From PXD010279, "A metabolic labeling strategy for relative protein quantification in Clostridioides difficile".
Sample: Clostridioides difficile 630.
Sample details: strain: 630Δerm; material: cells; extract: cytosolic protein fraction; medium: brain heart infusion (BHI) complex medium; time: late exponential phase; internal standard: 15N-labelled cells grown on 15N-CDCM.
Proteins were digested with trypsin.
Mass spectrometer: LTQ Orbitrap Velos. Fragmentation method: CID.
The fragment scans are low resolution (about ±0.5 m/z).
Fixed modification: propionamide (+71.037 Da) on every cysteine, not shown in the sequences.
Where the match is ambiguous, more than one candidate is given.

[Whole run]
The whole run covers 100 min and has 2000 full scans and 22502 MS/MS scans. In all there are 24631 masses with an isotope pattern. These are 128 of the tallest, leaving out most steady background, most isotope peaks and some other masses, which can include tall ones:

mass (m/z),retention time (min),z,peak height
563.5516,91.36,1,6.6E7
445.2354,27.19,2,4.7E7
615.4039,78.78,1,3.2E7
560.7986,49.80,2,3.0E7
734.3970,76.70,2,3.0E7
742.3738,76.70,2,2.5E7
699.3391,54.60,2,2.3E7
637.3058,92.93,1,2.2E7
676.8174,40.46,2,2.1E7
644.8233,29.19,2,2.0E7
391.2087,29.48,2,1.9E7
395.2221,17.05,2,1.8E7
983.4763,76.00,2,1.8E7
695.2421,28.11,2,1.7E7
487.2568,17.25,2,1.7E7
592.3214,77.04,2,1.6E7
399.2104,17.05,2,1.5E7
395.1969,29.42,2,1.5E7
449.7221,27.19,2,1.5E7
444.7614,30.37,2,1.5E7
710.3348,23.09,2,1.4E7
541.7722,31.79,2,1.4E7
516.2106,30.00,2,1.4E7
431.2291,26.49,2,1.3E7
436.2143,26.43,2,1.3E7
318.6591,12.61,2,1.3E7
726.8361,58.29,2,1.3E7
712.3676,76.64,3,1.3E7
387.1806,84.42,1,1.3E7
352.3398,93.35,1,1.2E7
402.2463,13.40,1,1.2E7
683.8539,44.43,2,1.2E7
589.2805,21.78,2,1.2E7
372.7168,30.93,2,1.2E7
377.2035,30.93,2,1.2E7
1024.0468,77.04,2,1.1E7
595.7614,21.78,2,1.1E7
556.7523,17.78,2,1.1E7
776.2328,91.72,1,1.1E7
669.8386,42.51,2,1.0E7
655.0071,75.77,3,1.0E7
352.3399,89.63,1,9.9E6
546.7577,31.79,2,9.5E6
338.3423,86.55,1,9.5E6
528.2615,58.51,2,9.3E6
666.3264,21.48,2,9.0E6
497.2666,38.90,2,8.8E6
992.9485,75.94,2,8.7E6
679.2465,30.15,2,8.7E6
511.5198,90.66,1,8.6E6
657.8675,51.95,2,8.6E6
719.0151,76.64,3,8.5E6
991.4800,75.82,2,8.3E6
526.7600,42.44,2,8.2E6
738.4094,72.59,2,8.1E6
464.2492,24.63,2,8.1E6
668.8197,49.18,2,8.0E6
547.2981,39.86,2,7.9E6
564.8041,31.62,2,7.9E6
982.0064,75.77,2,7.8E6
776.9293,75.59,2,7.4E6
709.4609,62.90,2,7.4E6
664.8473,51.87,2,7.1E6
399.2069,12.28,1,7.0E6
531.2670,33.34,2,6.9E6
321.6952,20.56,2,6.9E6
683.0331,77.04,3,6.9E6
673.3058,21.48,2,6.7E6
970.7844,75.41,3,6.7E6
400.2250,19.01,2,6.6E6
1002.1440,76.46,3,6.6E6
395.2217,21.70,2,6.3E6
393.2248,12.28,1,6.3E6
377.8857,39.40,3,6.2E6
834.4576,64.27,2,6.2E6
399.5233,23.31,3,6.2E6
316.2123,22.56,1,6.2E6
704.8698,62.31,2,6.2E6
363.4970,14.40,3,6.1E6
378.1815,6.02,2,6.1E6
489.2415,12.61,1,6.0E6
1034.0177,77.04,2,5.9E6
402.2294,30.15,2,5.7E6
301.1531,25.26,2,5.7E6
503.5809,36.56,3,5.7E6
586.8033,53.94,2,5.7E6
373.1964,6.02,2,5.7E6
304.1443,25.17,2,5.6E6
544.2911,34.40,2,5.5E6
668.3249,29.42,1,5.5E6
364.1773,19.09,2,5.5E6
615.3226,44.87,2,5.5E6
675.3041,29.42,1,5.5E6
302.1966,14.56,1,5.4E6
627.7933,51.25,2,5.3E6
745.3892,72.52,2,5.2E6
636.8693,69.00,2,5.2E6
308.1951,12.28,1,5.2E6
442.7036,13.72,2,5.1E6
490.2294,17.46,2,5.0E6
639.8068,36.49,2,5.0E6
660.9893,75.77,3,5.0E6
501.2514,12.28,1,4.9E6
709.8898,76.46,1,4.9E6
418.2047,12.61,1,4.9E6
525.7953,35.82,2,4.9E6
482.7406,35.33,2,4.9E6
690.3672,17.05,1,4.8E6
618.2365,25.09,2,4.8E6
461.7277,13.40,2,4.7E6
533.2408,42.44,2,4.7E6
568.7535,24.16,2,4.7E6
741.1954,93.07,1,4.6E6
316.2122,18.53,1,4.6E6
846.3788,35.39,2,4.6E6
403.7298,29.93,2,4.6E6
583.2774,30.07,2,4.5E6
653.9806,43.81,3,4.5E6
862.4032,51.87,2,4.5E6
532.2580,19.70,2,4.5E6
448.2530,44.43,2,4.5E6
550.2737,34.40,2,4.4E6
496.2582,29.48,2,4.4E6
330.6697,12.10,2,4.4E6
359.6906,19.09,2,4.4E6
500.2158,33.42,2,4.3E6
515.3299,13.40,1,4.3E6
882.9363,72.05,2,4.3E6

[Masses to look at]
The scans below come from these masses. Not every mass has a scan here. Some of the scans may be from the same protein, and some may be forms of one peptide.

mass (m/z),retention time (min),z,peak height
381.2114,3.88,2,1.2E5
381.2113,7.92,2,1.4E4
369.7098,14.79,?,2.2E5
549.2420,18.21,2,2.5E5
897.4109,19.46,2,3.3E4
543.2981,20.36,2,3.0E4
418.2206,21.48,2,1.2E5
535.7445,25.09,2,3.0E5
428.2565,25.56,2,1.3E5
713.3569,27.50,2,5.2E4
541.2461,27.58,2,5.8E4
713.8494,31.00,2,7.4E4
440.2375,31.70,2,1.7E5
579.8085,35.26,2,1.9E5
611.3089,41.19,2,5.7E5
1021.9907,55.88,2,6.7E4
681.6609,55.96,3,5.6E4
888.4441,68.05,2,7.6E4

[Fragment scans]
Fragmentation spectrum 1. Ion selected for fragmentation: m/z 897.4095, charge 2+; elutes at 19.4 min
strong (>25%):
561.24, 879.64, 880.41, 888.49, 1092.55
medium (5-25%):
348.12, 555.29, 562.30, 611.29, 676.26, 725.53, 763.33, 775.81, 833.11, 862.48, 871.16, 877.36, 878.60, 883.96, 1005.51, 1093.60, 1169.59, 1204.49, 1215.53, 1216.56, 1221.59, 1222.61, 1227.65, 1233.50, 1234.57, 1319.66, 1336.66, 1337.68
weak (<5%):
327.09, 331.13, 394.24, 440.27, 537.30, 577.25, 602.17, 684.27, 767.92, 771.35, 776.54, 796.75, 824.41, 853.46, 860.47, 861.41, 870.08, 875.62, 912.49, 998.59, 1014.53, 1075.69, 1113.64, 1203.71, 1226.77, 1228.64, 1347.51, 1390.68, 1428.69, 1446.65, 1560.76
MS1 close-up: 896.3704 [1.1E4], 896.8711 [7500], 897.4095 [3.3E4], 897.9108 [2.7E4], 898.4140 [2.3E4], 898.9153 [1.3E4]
What each peak is:
* 348.12 = y3 +NSK
* 561.24 = y5 +NV
* 676.26 = y6 +D
* 763.33 = y7 +S
* 877.36 = y8 +N
* 1005.51 = y9 +K
* 1092.55 = y10 +S
* 1221.59 = y11 +E
* 611.29 = y11++
* 1336.66 = y12 +D
* 725.53 = y13++ +L
* 775.81 = y14++ +T
* 833.11 = y15++ +N
* 1233.50 = b11
* 1347.51 = b12 +N
* 1446.65 = b13 +V
* 1560.76 = b14 +N
* 331.13 = y3-NH3
* 860.47 = y8-NH3
* 1204.49 = y11-NH3
* 327.09 = b3-H2O
* 440.27 = b4-H2O
* 555.29 = b5-H2O
* 684.27 = b6-H2O
* 771.35 = b7-H2O
* 1014.53 = b9-NH3
* 1215.53 = b11-H2O
* 1428.69 = b13-H2O
* 1319.66 = y12-NH3 or a12
* 888.49 = precursor-H2O++
* 562.30 = y5 isotope
* 1093.60 = y10 isotope
* 1216.56 = b11-H2O isotope
* 1222.61 = y11 isotope
* 1234.57 = b11 isotope
* 1337.68 = y12 isotope
Top candidate: ENTLDESKNSDNVNSK (prob. 99%)

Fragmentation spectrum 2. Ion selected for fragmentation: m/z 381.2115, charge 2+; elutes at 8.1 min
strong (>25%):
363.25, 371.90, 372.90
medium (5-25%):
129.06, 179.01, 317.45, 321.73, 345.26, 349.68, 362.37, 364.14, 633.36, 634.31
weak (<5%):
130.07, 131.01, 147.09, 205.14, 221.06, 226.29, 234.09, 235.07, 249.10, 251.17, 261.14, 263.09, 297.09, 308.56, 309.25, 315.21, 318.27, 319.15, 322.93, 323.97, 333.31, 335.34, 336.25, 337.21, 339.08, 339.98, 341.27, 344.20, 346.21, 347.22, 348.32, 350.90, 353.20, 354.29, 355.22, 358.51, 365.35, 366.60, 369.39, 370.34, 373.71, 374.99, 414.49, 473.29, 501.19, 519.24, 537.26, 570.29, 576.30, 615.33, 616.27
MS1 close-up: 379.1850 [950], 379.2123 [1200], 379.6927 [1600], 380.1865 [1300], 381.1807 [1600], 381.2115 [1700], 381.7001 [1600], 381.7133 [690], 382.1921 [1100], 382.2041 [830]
What each peak is: no assignments
Top candidate: no confident match

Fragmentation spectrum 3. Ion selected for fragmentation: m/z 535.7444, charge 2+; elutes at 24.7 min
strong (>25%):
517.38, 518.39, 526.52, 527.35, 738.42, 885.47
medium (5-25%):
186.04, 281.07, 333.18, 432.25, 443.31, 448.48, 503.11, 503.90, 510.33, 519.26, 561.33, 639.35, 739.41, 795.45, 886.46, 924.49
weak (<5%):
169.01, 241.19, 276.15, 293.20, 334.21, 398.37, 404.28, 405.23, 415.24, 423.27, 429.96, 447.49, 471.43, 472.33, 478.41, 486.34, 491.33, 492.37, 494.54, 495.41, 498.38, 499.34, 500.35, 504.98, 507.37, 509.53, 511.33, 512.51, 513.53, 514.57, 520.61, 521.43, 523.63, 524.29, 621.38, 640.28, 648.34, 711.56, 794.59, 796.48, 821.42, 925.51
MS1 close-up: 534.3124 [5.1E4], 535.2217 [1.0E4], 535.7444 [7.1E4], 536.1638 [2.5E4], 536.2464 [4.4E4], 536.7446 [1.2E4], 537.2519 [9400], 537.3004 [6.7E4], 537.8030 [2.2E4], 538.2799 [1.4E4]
What each peak is:
* 276.15 = y2 +EK
* 423.27 = y3 +F
* 510.33 = y4 +S
* 639.35 = y5 +E
* 738.42 = y6 +V
* 885.47 = y7 +M[Oxidation]
* 443.31 = y7++
* 507.37 = y8++ +Q
* 186.04 = b2 +GQ
* 333.18 = b3 +M[Oxidation]
* 432.25 = b4 +V
* 561.33 = b5 +E
* 648.34 = b6 +S
* 795.45 = b7 +F
* 924.49 = b8 +E
* 492.37 = y4-H2O
* 621.38 = y5-H2O
* 415.24 = b4-NH3
* 404.28 = a4
* 526.52 = precursor-H2O++
* 511.33 = y4 isotope
* 640.28 = y5 isotope
* 739.41 = y6 isotope
* 796.48 = b7 isotope
* 886.46 = y7 isotope
* 925.51 = b8 isotope
Top candidate: GQM[Oxidation]VESFEK (prob. 99%)

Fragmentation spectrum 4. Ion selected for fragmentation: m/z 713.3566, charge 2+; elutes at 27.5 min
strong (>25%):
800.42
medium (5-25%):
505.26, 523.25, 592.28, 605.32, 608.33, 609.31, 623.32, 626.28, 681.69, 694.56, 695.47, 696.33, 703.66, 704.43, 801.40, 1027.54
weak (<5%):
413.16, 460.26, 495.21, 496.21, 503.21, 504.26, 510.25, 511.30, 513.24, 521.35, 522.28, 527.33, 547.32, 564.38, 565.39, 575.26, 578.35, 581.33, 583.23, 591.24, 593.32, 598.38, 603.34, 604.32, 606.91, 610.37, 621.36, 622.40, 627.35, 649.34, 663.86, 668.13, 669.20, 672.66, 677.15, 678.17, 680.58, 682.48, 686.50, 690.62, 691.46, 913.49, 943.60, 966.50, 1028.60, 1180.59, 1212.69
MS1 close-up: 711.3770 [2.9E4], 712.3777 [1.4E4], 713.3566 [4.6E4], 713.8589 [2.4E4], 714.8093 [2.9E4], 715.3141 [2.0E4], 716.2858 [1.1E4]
What each peak is:
* 460.26 = y4
* 575.26 = y5 +D
* 800.42 = y7 +PQ
* 913.49 = y8 +I
* 1027.54 = y9 +N
* 1212.69 = y11 +GQ
* 606.91 = y11++
* 626.28 = b6
* 966.50 = b9 +PQD
* 1180.59 = b11 +DV
* 495.21 = b5-H2O
* 496.21 = b5-NH3
* 608.33 = b6-H2O
* 609.31 = b6-NH3
* 695.47 = a7
* 704.43 = precursor-H2O++
* 610.37 = b6-NH3 isotope
* 627.35 = b6 isotope
* 801.40 = y7 isotope
* 1028.60 = y9 isotope
Top candidate: VNGQNIPQDDVAR (prob. 99%)

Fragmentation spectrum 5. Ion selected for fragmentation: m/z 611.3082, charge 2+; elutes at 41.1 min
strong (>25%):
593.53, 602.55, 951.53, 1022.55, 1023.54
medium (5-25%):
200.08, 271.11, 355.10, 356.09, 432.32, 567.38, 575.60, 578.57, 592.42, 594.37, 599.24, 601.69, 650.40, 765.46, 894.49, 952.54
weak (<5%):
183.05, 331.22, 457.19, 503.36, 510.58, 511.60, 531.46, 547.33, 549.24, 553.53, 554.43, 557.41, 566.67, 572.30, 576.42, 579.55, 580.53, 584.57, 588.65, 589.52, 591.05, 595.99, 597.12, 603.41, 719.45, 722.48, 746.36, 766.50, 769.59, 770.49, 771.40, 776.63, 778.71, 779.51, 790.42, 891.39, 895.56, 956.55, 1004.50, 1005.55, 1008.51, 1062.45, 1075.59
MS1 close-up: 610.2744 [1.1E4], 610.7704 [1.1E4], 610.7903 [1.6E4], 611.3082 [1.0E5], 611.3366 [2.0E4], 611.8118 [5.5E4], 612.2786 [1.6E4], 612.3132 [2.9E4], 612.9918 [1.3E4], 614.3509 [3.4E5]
What each peak is:
* 331.22 = y3 +LAK
* 432.32 = y4 +T
* 503.36 = y5 +A
* 650.40 = y6 +F
* 765.46 = y7 +D
* 894.49 = y8 +E
* 951.53 = y9 +G
* 1022.55 = y10 +A
* 200.08 = b2 +AQ
* 271.11 = b3 +A
* 457.19 = b5 +GE
* 572.30 = b6 +D
* 719.45 = b7 +F
* 790.42 = b8 +A
* 891.39 = b9 +T
* 1075.59 = b11 +LA
* 183.05 = b2-NH3
* 602.55 = precursor-H2O++
* 766.50 = y7 isotope
* 895.56 = y8 isotope
* 952.54 = y9 isotope
* 1023.54 = y10 isotope
Top candidate: AQAGEDFATLAK (prob. 99%)

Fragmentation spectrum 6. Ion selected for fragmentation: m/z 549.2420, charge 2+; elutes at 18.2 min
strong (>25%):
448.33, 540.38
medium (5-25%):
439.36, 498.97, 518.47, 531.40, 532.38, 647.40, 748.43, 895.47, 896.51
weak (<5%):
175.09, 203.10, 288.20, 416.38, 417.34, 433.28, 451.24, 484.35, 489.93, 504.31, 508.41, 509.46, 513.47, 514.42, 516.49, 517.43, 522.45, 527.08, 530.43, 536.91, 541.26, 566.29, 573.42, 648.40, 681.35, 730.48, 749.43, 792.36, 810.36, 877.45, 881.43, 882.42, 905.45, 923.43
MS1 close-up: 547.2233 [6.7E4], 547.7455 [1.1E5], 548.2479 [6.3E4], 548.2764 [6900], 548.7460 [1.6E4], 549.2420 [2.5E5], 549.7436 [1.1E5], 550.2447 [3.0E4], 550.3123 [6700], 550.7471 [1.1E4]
What each peak is:
* 288.20 = y2 +IR
* 417.34 = y3 +E
* 647.40 = y5 +DD
* 748.43 = y6 +T
* 895.47 = y7 +M[Oxidation]
* 448.33 = y7++
* 498.97 = y8++ +T
* 203.10 = b2 +TT
* 451.24 = b4 +M[Oxidation]T
* 566.29 = b5 +D
* 681.35 = b6 +D
* 810.36 = b7 +E
* 923.43 = b8 +I
* 877.45 = y7-H2O
* 439.36 = y7-H2O++
* 489.93 = y8-H2O++
* 540.38 = precursor-H2O++
* 648.40 = y5 isotope
* 749.43 = y6 isotope
* 896.51 = y7 isotope
Top candidate: TTM[Oxidation]TDDEIR (prob. 99%)

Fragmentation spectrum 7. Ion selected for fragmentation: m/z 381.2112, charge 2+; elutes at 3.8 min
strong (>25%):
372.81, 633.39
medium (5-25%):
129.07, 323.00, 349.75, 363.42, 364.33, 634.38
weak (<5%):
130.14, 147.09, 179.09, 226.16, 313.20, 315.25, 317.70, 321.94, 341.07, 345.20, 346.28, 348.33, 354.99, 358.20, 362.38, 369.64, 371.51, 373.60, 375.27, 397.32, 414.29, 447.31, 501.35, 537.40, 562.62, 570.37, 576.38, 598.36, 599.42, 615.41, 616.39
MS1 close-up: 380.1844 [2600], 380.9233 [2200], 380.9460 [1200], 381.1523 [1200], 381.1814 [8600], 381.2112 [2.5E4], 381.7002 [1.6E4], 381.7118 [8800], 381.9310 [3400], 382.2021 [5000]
What each peak is: no assignments
Top candidate: no confident match

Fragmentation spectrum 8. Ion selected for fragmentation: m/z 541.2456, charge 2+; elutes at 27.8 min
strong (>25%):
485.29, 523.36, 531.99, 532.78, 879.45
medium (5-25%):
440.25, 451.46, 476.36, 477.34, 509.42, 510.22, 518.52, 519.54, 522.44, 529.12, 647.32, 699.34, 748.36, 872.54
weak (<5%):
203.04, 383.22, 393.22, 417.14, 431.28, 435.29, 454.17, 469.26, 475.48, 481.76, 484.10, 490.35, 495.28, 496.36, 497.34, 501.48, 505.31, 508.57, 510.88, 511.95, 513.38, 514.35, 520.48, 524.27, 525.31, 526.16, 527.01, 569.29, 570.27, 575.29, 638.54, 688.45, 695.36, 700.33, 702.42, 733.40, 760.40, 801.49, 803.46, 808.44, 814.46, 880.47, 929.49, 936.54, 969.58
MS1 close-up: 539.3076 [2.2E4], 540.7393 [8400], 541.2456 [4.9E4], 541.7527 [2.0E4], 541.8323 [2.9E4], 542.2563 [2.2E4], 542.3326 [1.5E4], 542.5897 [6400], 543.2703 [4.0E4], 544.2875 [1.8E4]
Against scan 6, this peptide measures about 15.99 Da lighter. Recurring here: scan 6's b2 and y6. Shifted by that mass: scan 6's b4 to 435.29, y7 to 879.45.
What each peak is:
* 748.36 = y6
* 879.45 = y7 +M
* 203.04 = b2 +TT
* 435.29 = b4 +MT
* 531.99 = precursor-H2O++
* 880.47 = y7 isotope
Top candidate: TTMTDDEIR (prob. 99%)

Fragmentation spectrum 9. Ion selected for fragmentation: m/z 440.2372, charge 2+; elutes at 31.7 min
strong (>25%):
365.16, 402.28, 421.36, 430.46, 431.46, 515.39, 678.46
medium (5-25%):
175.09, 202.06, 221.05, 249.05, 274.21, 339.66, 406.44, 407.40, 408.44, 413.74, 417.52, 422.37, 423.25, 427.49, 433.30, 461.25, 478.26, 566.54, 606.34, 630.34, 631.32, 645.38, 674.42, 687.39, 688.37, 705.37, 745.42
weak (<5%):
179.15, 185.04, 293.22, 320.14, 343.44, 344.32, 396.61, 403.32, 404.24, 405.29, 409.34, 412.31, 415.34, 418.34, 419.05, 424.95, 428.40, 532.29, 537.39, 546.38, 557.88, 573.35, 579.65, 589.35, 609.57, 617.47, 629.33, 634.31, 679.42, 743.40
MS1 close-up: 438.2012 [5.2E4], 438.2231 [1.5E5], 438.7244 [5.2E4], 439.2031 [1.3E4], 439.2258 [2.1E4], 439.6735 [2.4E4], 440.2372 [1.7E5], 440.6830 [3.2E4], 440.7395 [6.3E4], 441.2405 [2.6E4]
What each peak is:
* 175.09 = y1 +R
* 274.21 = y2 +V
* 402.28 = y3 +Q
* 515.39 = y4 +L
* 678.46 = y5 +Y
* 202.06 = b2 +SN
* 365.16 = b3 +Y
* 478.26 = b4 +L
* 606.34 = b5 +Q
* 705.37 = b6 +V
* 185.04 = b2-NH3
* 461.25 = b4-NH3
* 589.35 = b5-NH3
* 687.39 = b6-H2O
* 688.37 = b6-NH3
* 403.32 = y3 isotope
* 679.42 = y5 isotope
Top candidate: SNYLQVR (prob. 99%)

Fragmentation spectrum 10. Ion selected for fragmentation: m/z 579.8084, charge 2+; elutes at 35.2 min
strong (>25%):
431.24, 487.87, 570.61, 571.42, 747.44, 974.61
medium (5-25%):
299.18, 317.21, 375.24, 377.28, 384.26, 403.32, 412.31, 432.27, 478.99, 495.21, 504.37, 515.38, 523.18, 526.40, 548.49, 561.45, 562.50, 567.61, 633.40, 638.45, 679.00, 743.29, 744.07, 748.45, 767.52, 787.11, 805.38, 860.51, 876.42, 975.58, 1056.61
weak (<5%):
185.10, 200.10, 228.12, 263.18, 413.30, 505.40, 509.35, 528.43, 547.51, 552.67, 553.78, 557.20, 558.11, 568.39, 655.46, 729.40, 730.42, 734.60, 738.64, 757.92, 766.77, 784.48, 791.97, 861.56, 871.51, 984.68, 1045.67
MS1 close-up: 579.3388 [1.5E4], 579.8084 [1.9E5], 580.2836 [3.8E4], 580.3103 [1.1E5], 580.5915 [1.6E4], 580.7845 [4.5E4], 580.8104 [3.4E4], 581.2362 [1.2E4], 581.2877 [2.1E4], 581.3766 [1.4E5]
What each peak is:
* 375.24 = y3 +SIR
* 504.37 = y4 +E
* 633.40 = y5 +E
* 317.21 = y5++
* 747.44 = y6 +N
* 860.51 = y7 +I
* 974.61 = y8 +N
* 487.87 = y8++
* 1045.67 = y9 +A
* 185.10 = b2 +LA
* 299.18 = b3 +N
* 412.31 = b4 +I
* 526.40 = b5 +N
* 655.46 = b6 +E
* 784.48 = b7 +E
* 871.51 = b8 +S
* 984.68 = b9 +I
* 729.40 = y6-H2O
* 478.99 = y8-H2O++
* 509.35 = b5-NH3
* 638.45 = b6-NH3
* 767.52 = b7-NH3
* 384.26 = a4
* 570.61 = precursor-H2O++
* 413.30 = b4 isotope
* 505.40 = y4 isotope
* 748.45 = y6 isotope
* 861.56 = y7 isotope
* 975.58 = y8 isotope
Top candidate: LANINEESIR (prob. 99%)

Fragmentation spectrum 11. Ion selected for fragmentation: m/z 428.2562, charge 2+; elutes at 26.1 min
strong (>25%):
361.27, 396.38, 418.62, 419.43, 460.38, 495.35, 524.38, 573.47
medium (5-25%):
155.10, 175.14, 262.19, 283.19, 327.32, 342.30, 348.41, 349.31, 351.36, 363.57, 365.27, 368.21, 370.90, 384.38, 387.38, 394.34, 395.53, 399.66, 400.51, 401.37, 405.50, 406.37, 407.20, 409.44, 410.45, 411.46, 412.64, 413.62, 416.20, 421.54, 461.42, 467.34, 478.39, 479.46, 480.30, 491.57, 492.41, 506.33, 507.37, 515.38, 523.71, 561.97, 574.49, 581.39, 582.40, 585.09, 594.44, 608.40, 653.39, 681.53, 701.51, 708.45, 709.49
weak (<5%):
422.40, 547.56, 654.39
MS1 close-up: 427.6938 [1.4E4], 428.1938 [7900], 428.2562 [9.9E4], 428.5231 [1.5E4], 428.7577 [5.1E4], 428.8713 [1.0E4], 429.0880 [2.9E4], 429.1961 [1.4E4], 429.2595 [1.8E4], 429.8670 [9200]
What each peak is:
* 175.14 = y1 +R
* 262.19 = y2 +S
* 361.27 = y3 +V
* 460.38 = y4 +V
* 573.47 = y5 +I
* 701.51 = y6 +Q
* 351.36 = y6++
* 155.10 = b2 +GP
* 283.19 = b3 +Q
* 396.38 = b4 +I
* 495.35 = b5 +V
* 594.44 = b6 +V
* 681.53 = b7 +S
* 478.39 = b5-NH3
* 467.34 = a5
* 419.43 = precursor-H2O++
* 461.42 = y4 isotope
* 574.49 = y5 isotope
Top candidate: GPQIVVSR (prob. 99%)

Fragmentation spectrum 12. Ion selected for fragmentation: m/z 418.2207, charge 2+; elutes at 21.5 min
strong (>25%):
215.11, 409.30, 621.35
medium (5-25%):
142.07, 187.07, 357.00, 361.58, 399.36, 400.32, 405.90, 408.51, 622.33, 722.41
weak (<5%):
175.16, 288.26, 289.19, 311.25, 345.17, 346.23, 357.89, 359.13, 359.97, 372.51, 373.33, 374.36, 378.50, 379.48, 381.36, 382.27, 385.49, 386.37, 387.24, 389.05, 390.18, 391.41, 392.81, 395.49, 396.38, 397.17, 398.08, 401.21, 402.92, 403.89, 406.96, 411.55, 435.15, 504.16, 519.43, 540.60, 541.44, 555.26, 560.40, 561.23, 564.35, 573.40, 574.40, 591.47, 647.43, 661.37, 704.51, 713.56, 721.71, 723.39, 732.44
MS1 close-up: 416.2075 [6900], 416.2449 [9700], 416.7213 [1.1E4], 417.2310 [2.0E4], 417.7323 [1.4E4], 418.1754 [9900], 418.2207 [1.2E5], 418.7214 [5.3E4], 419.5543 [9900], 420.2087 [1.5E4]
What each peak is:
* 175.16 = y1 +R
* 435.15 = y3 +M[Oxidation]L
* 564.35 = y4 +E
* 621.35 = y5 +G
* 311.25 = y5++
* 722.41 = y6 +T
* 361.58 = y6++
* 215.11 = b2 +IT
* 401.21 = b4 +GE
* 187.07 = a2
* 409.30 = precursor-H2O++
* 622.33 = y5 isotope
* 723.39 = y6 isotope
Top candidate: ITGEM[Oxidation]LR (prob. 99%)

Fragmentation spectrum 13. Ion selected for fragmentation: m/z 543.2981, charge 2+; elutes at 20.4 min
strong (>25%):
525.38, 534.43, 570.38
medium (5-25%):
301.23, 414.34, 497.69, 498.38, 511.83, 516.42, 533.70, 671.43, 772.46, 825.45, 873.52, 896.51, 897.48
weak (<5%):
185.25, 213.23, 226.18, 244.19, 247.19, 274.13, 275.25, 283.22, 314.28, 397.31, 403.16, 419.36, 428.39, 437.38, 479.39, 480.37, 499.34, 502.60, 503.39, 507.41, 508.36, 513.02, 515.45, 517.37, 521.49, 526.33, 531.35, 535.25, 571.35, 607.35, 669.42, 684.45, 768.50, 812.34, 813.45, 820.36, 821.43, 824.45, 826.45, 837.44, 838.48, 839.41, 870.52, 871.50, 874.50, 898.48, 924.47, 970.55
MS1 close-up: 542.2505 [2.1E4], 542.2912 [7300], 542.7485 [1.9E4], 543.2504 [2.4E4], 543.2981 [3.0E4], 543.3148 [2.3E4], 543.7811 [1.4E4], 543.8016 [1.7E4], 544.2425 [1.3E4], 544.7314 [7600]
What each peak is:
* 570.38 = y5
* 671.43 = y6 +T
* 772.46 = y7 +T
* 873.52 = y8 +T
* 437.38 = y8++
* 213.23 = b2 +VI
* 314.28 = b3 +T
* 516.42 = b5 +TT
* 397.31 = b4-H2O
* 498.38 = b5-H2O
* 185.25 = a2
* 534.43 = precursor-H2O++
* 499.34 = b5-H2O isotope
* 517.37 = b5 isotope
* 571.35 = y5 isotope
* 874.50 = y8 isotope
Top candidate: VITTTPSNPR (prob. 25%)

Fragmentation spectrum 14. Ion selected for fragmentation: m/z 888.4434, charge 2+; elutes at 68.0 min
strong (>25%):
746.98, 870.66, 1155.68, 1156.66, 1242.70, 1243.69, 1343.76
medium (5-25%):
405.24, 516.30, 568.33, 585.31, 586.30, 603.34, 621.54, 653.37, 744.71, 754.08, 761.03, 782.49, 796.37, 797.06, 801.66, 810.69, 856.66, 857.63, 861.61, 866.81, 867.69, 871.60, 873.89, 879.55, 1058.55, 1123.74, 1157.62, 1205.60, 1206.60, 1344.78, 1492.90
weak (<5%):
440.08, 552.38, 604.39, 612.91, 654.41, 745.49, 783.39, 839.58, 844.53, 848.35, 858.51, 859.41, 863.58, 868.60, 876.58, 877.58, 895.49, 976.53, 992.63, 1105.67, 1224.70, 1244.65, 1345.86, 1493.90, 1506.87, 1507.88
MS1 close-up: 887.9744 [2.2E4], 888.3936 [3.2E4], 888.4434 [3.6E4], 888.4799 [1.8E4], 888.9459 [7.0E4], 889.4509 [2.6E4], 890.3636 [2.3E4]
What each peak is:
* 405.24 = y3 +TER
* 552.38 = y4 +F
* 653.37 = y5 +T
* 782.49 = y6 +E
* 895.49 = y7 +L
* 1058.55 = y8 +Y
* 1155.68 = y9 +P
* 1242.70 = y10 +S
* 1343.76 = y11 +T
* 1506.87 = y12 +Y
* 754.08 = y12++
* 810.69 = y13++ +L
* 621.54 = b6
* 1123.74 = b10
* 516.30 = b5-H2O
* 603.34 = b6-H2O
* 863.58 = b8-H2O
* 976.53 = b9-H2O
* 1105.67 = b10-H2O
* 1206.60 = b11-H2O
* 879.55 = precursor-H2O++
* 654.41 = y5 isotope
* 783.39 = y6 isotope
* 1156.66 = y9 isotope
* 1243.69 = y10 isotope
* 1344.78 = y11 isotope
* 1507.88 = y12 isotope
Top candidate: VGLYTSPYLETFTER (prob. 99%)

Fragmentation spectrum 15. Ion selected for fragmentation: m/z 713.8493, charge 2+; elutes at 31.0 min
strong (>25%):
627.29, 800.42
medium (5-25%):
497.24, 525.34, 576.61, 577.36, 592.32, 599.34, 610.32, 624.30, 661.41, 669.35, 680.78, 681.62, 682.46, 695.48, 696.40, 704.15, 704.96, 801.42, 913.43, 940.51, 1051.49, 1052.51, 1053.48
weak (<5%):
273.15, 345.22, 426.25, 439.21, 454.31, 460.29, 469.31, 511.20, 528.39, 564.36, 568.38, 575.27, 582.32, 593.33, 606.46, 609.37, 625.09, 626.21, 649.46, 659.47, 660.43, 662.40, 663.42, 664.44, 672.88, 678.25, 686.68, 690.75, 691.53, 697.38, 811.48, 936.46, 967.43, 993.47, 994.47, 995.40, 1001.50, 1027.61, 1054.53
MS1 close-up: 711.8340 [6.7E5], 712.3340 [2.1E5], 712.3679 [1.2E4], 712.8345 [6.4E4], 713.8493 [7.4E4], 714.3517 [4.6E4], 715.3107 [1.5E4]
Against scan 4, the neutral mass is about 0.99 Da heavier. Shared peaks include scan 4's y4, y5, y7, y8 and y9.
What each peak is:
* 345.22 = y3 +VAR
* 460.29 = y4 +D
* 575.27 = y5 +D
* 800.42 = y7 +PQ
* 913.43 = y8 +I
* 1027.61 = y9 +N
* 627.29 = b6
* 967.43 = b9 +PQD
* 497.24 = b5-NH3
* 609.37 = b6-H2O
* 610.32 = b6-NH3
* 801.42 = y7 isotope
Top candidate: VN[Deamidated]GQNIPQDDVAR (prob. 95%)

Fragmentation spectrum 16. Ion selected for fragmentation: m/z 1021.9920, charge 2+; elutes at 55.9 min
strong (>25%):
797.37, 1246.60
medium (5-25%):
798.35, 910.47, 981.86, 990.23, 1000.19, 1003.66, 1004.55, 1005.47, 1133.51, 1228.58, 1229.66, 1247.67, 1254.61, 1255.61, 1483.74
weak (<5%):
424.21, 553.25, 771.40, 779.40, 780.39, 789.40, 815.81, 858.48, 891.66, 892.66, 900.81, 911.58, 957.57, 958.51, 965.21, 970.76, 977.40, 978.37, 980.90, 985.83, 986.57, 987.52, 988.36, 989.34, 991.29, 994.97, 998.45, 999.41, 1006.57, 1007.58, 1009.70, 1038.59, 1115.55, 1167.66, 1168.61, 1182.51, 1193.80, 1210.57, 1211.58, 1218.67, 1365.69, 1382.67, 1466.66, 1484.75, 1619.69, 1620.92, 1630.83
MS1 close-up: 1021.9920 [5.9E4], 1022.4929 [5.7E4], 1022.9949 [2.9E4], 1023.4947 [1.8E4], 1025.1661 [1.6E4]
What each peak is:
* 424.21 = y3 +NYK
* 553.25 = y4 +E
* 797.37 = y6 +PF
* 910.47 = y7 +I
* 1038.59 = y8 +Q
* 1167.66 = y9 +E
* 1254.61 = y10 +S
* 1382.67 = y11 +Q
* 1483.74 = y12 +T
* 1630.83 = y13 +M[Oxidation]
* 789.40 = b7
* 1005.47 = b9 +SE
* 1133.51 = b10 +Q
* 1246.60 = b11 +I
* 1619.69 = b14 +PFE
* 779.40 = y6-H2O
* 780.39 = y6-NH3
* 1365.69 = y11-NH3
* 771.40 = b7-H2O
* 987.52 = b9-H2O
* 1115.55 = b10-H2O
* 1228.58 = b11-H2O
* 977.40 = a9
* 1218.67 = a11
* 798.35 = y6 isotope
* 911.58 = y7 isotope
* 1006.57 = b9 isotope
* 1168.61 = y9 isotope
* 1229.66 = b11-H2O isotope
* 1247.67 = b11 isotope
* 1255.61 = y10 isotope
* 1484.75 = y12 isotope
Top candidate: IEGIM[Oxidation]TQSEQIPFENYK (prob. 99%)

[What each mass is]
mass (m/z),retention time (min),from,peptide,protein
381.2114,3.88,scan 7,not assigned,-
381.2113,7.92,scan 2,not assigned,-
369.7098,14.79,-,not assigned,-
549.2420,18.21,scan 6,TTM[Oxidation]TDDEIR,prsA
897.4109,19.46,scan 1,ENTLDESKNSDNVNSK,prsA
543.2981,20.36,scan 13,VITTTPSNPR (only a guess),"folC, if the peptide is right"
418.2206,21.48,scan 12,ITGEM[Oxidation]LR,prsA
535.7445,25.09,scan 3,GQM[Oxidation]VESFEK,prsA
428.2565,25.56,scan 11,GPQIVVSR,nusA
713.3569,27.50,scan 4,VNGQNIPQDDVAR,folC
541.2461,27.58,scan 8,TTMTDDEIR,prsA
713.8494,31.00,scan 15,VN[Deamidated]GQNIPQDDVAR,folC
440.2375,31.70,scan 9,SNYLQVR,prsA
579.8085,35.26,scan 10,LANINEESIR,folC
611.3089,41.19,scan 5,AQAGEDFATLAK,prsA
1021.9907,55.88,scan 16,IEGIM[Oxidation]TQSEQIPFENYK,nusA
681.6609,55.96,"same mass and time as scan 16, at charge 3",IEGIM[Oxidation]TQSEQIPFENYK,nusA
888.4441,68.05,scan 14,VGLYTSPYLETFTER,folC

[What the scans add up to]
- Scans 1, 3, 5, 6, 8, 9 and 12: 6 peptides of peptidylprolyl isomerase (prsA, Q185D5). These scans cover residues 9-24, 99-105, 118-126, 225-231, 266-277 and 297-305 of its 380 residues.
- Scans 4, 10, 14 and 15: 3 peptides of Dihydrofolate synthase/folylpolyglutamate synthase (folC, Q17ZZ4). These scans cover residues 68-82, 85-97 and 280-289 of its 432 residues. Scan 13 may belong here too.
- Scans 11 and 16: 2 peptides of Transcription termination/antitermination protein NusA (nusA, Q18BH2). These scans cover residues 159-175 and 193-200 of its 384 residues.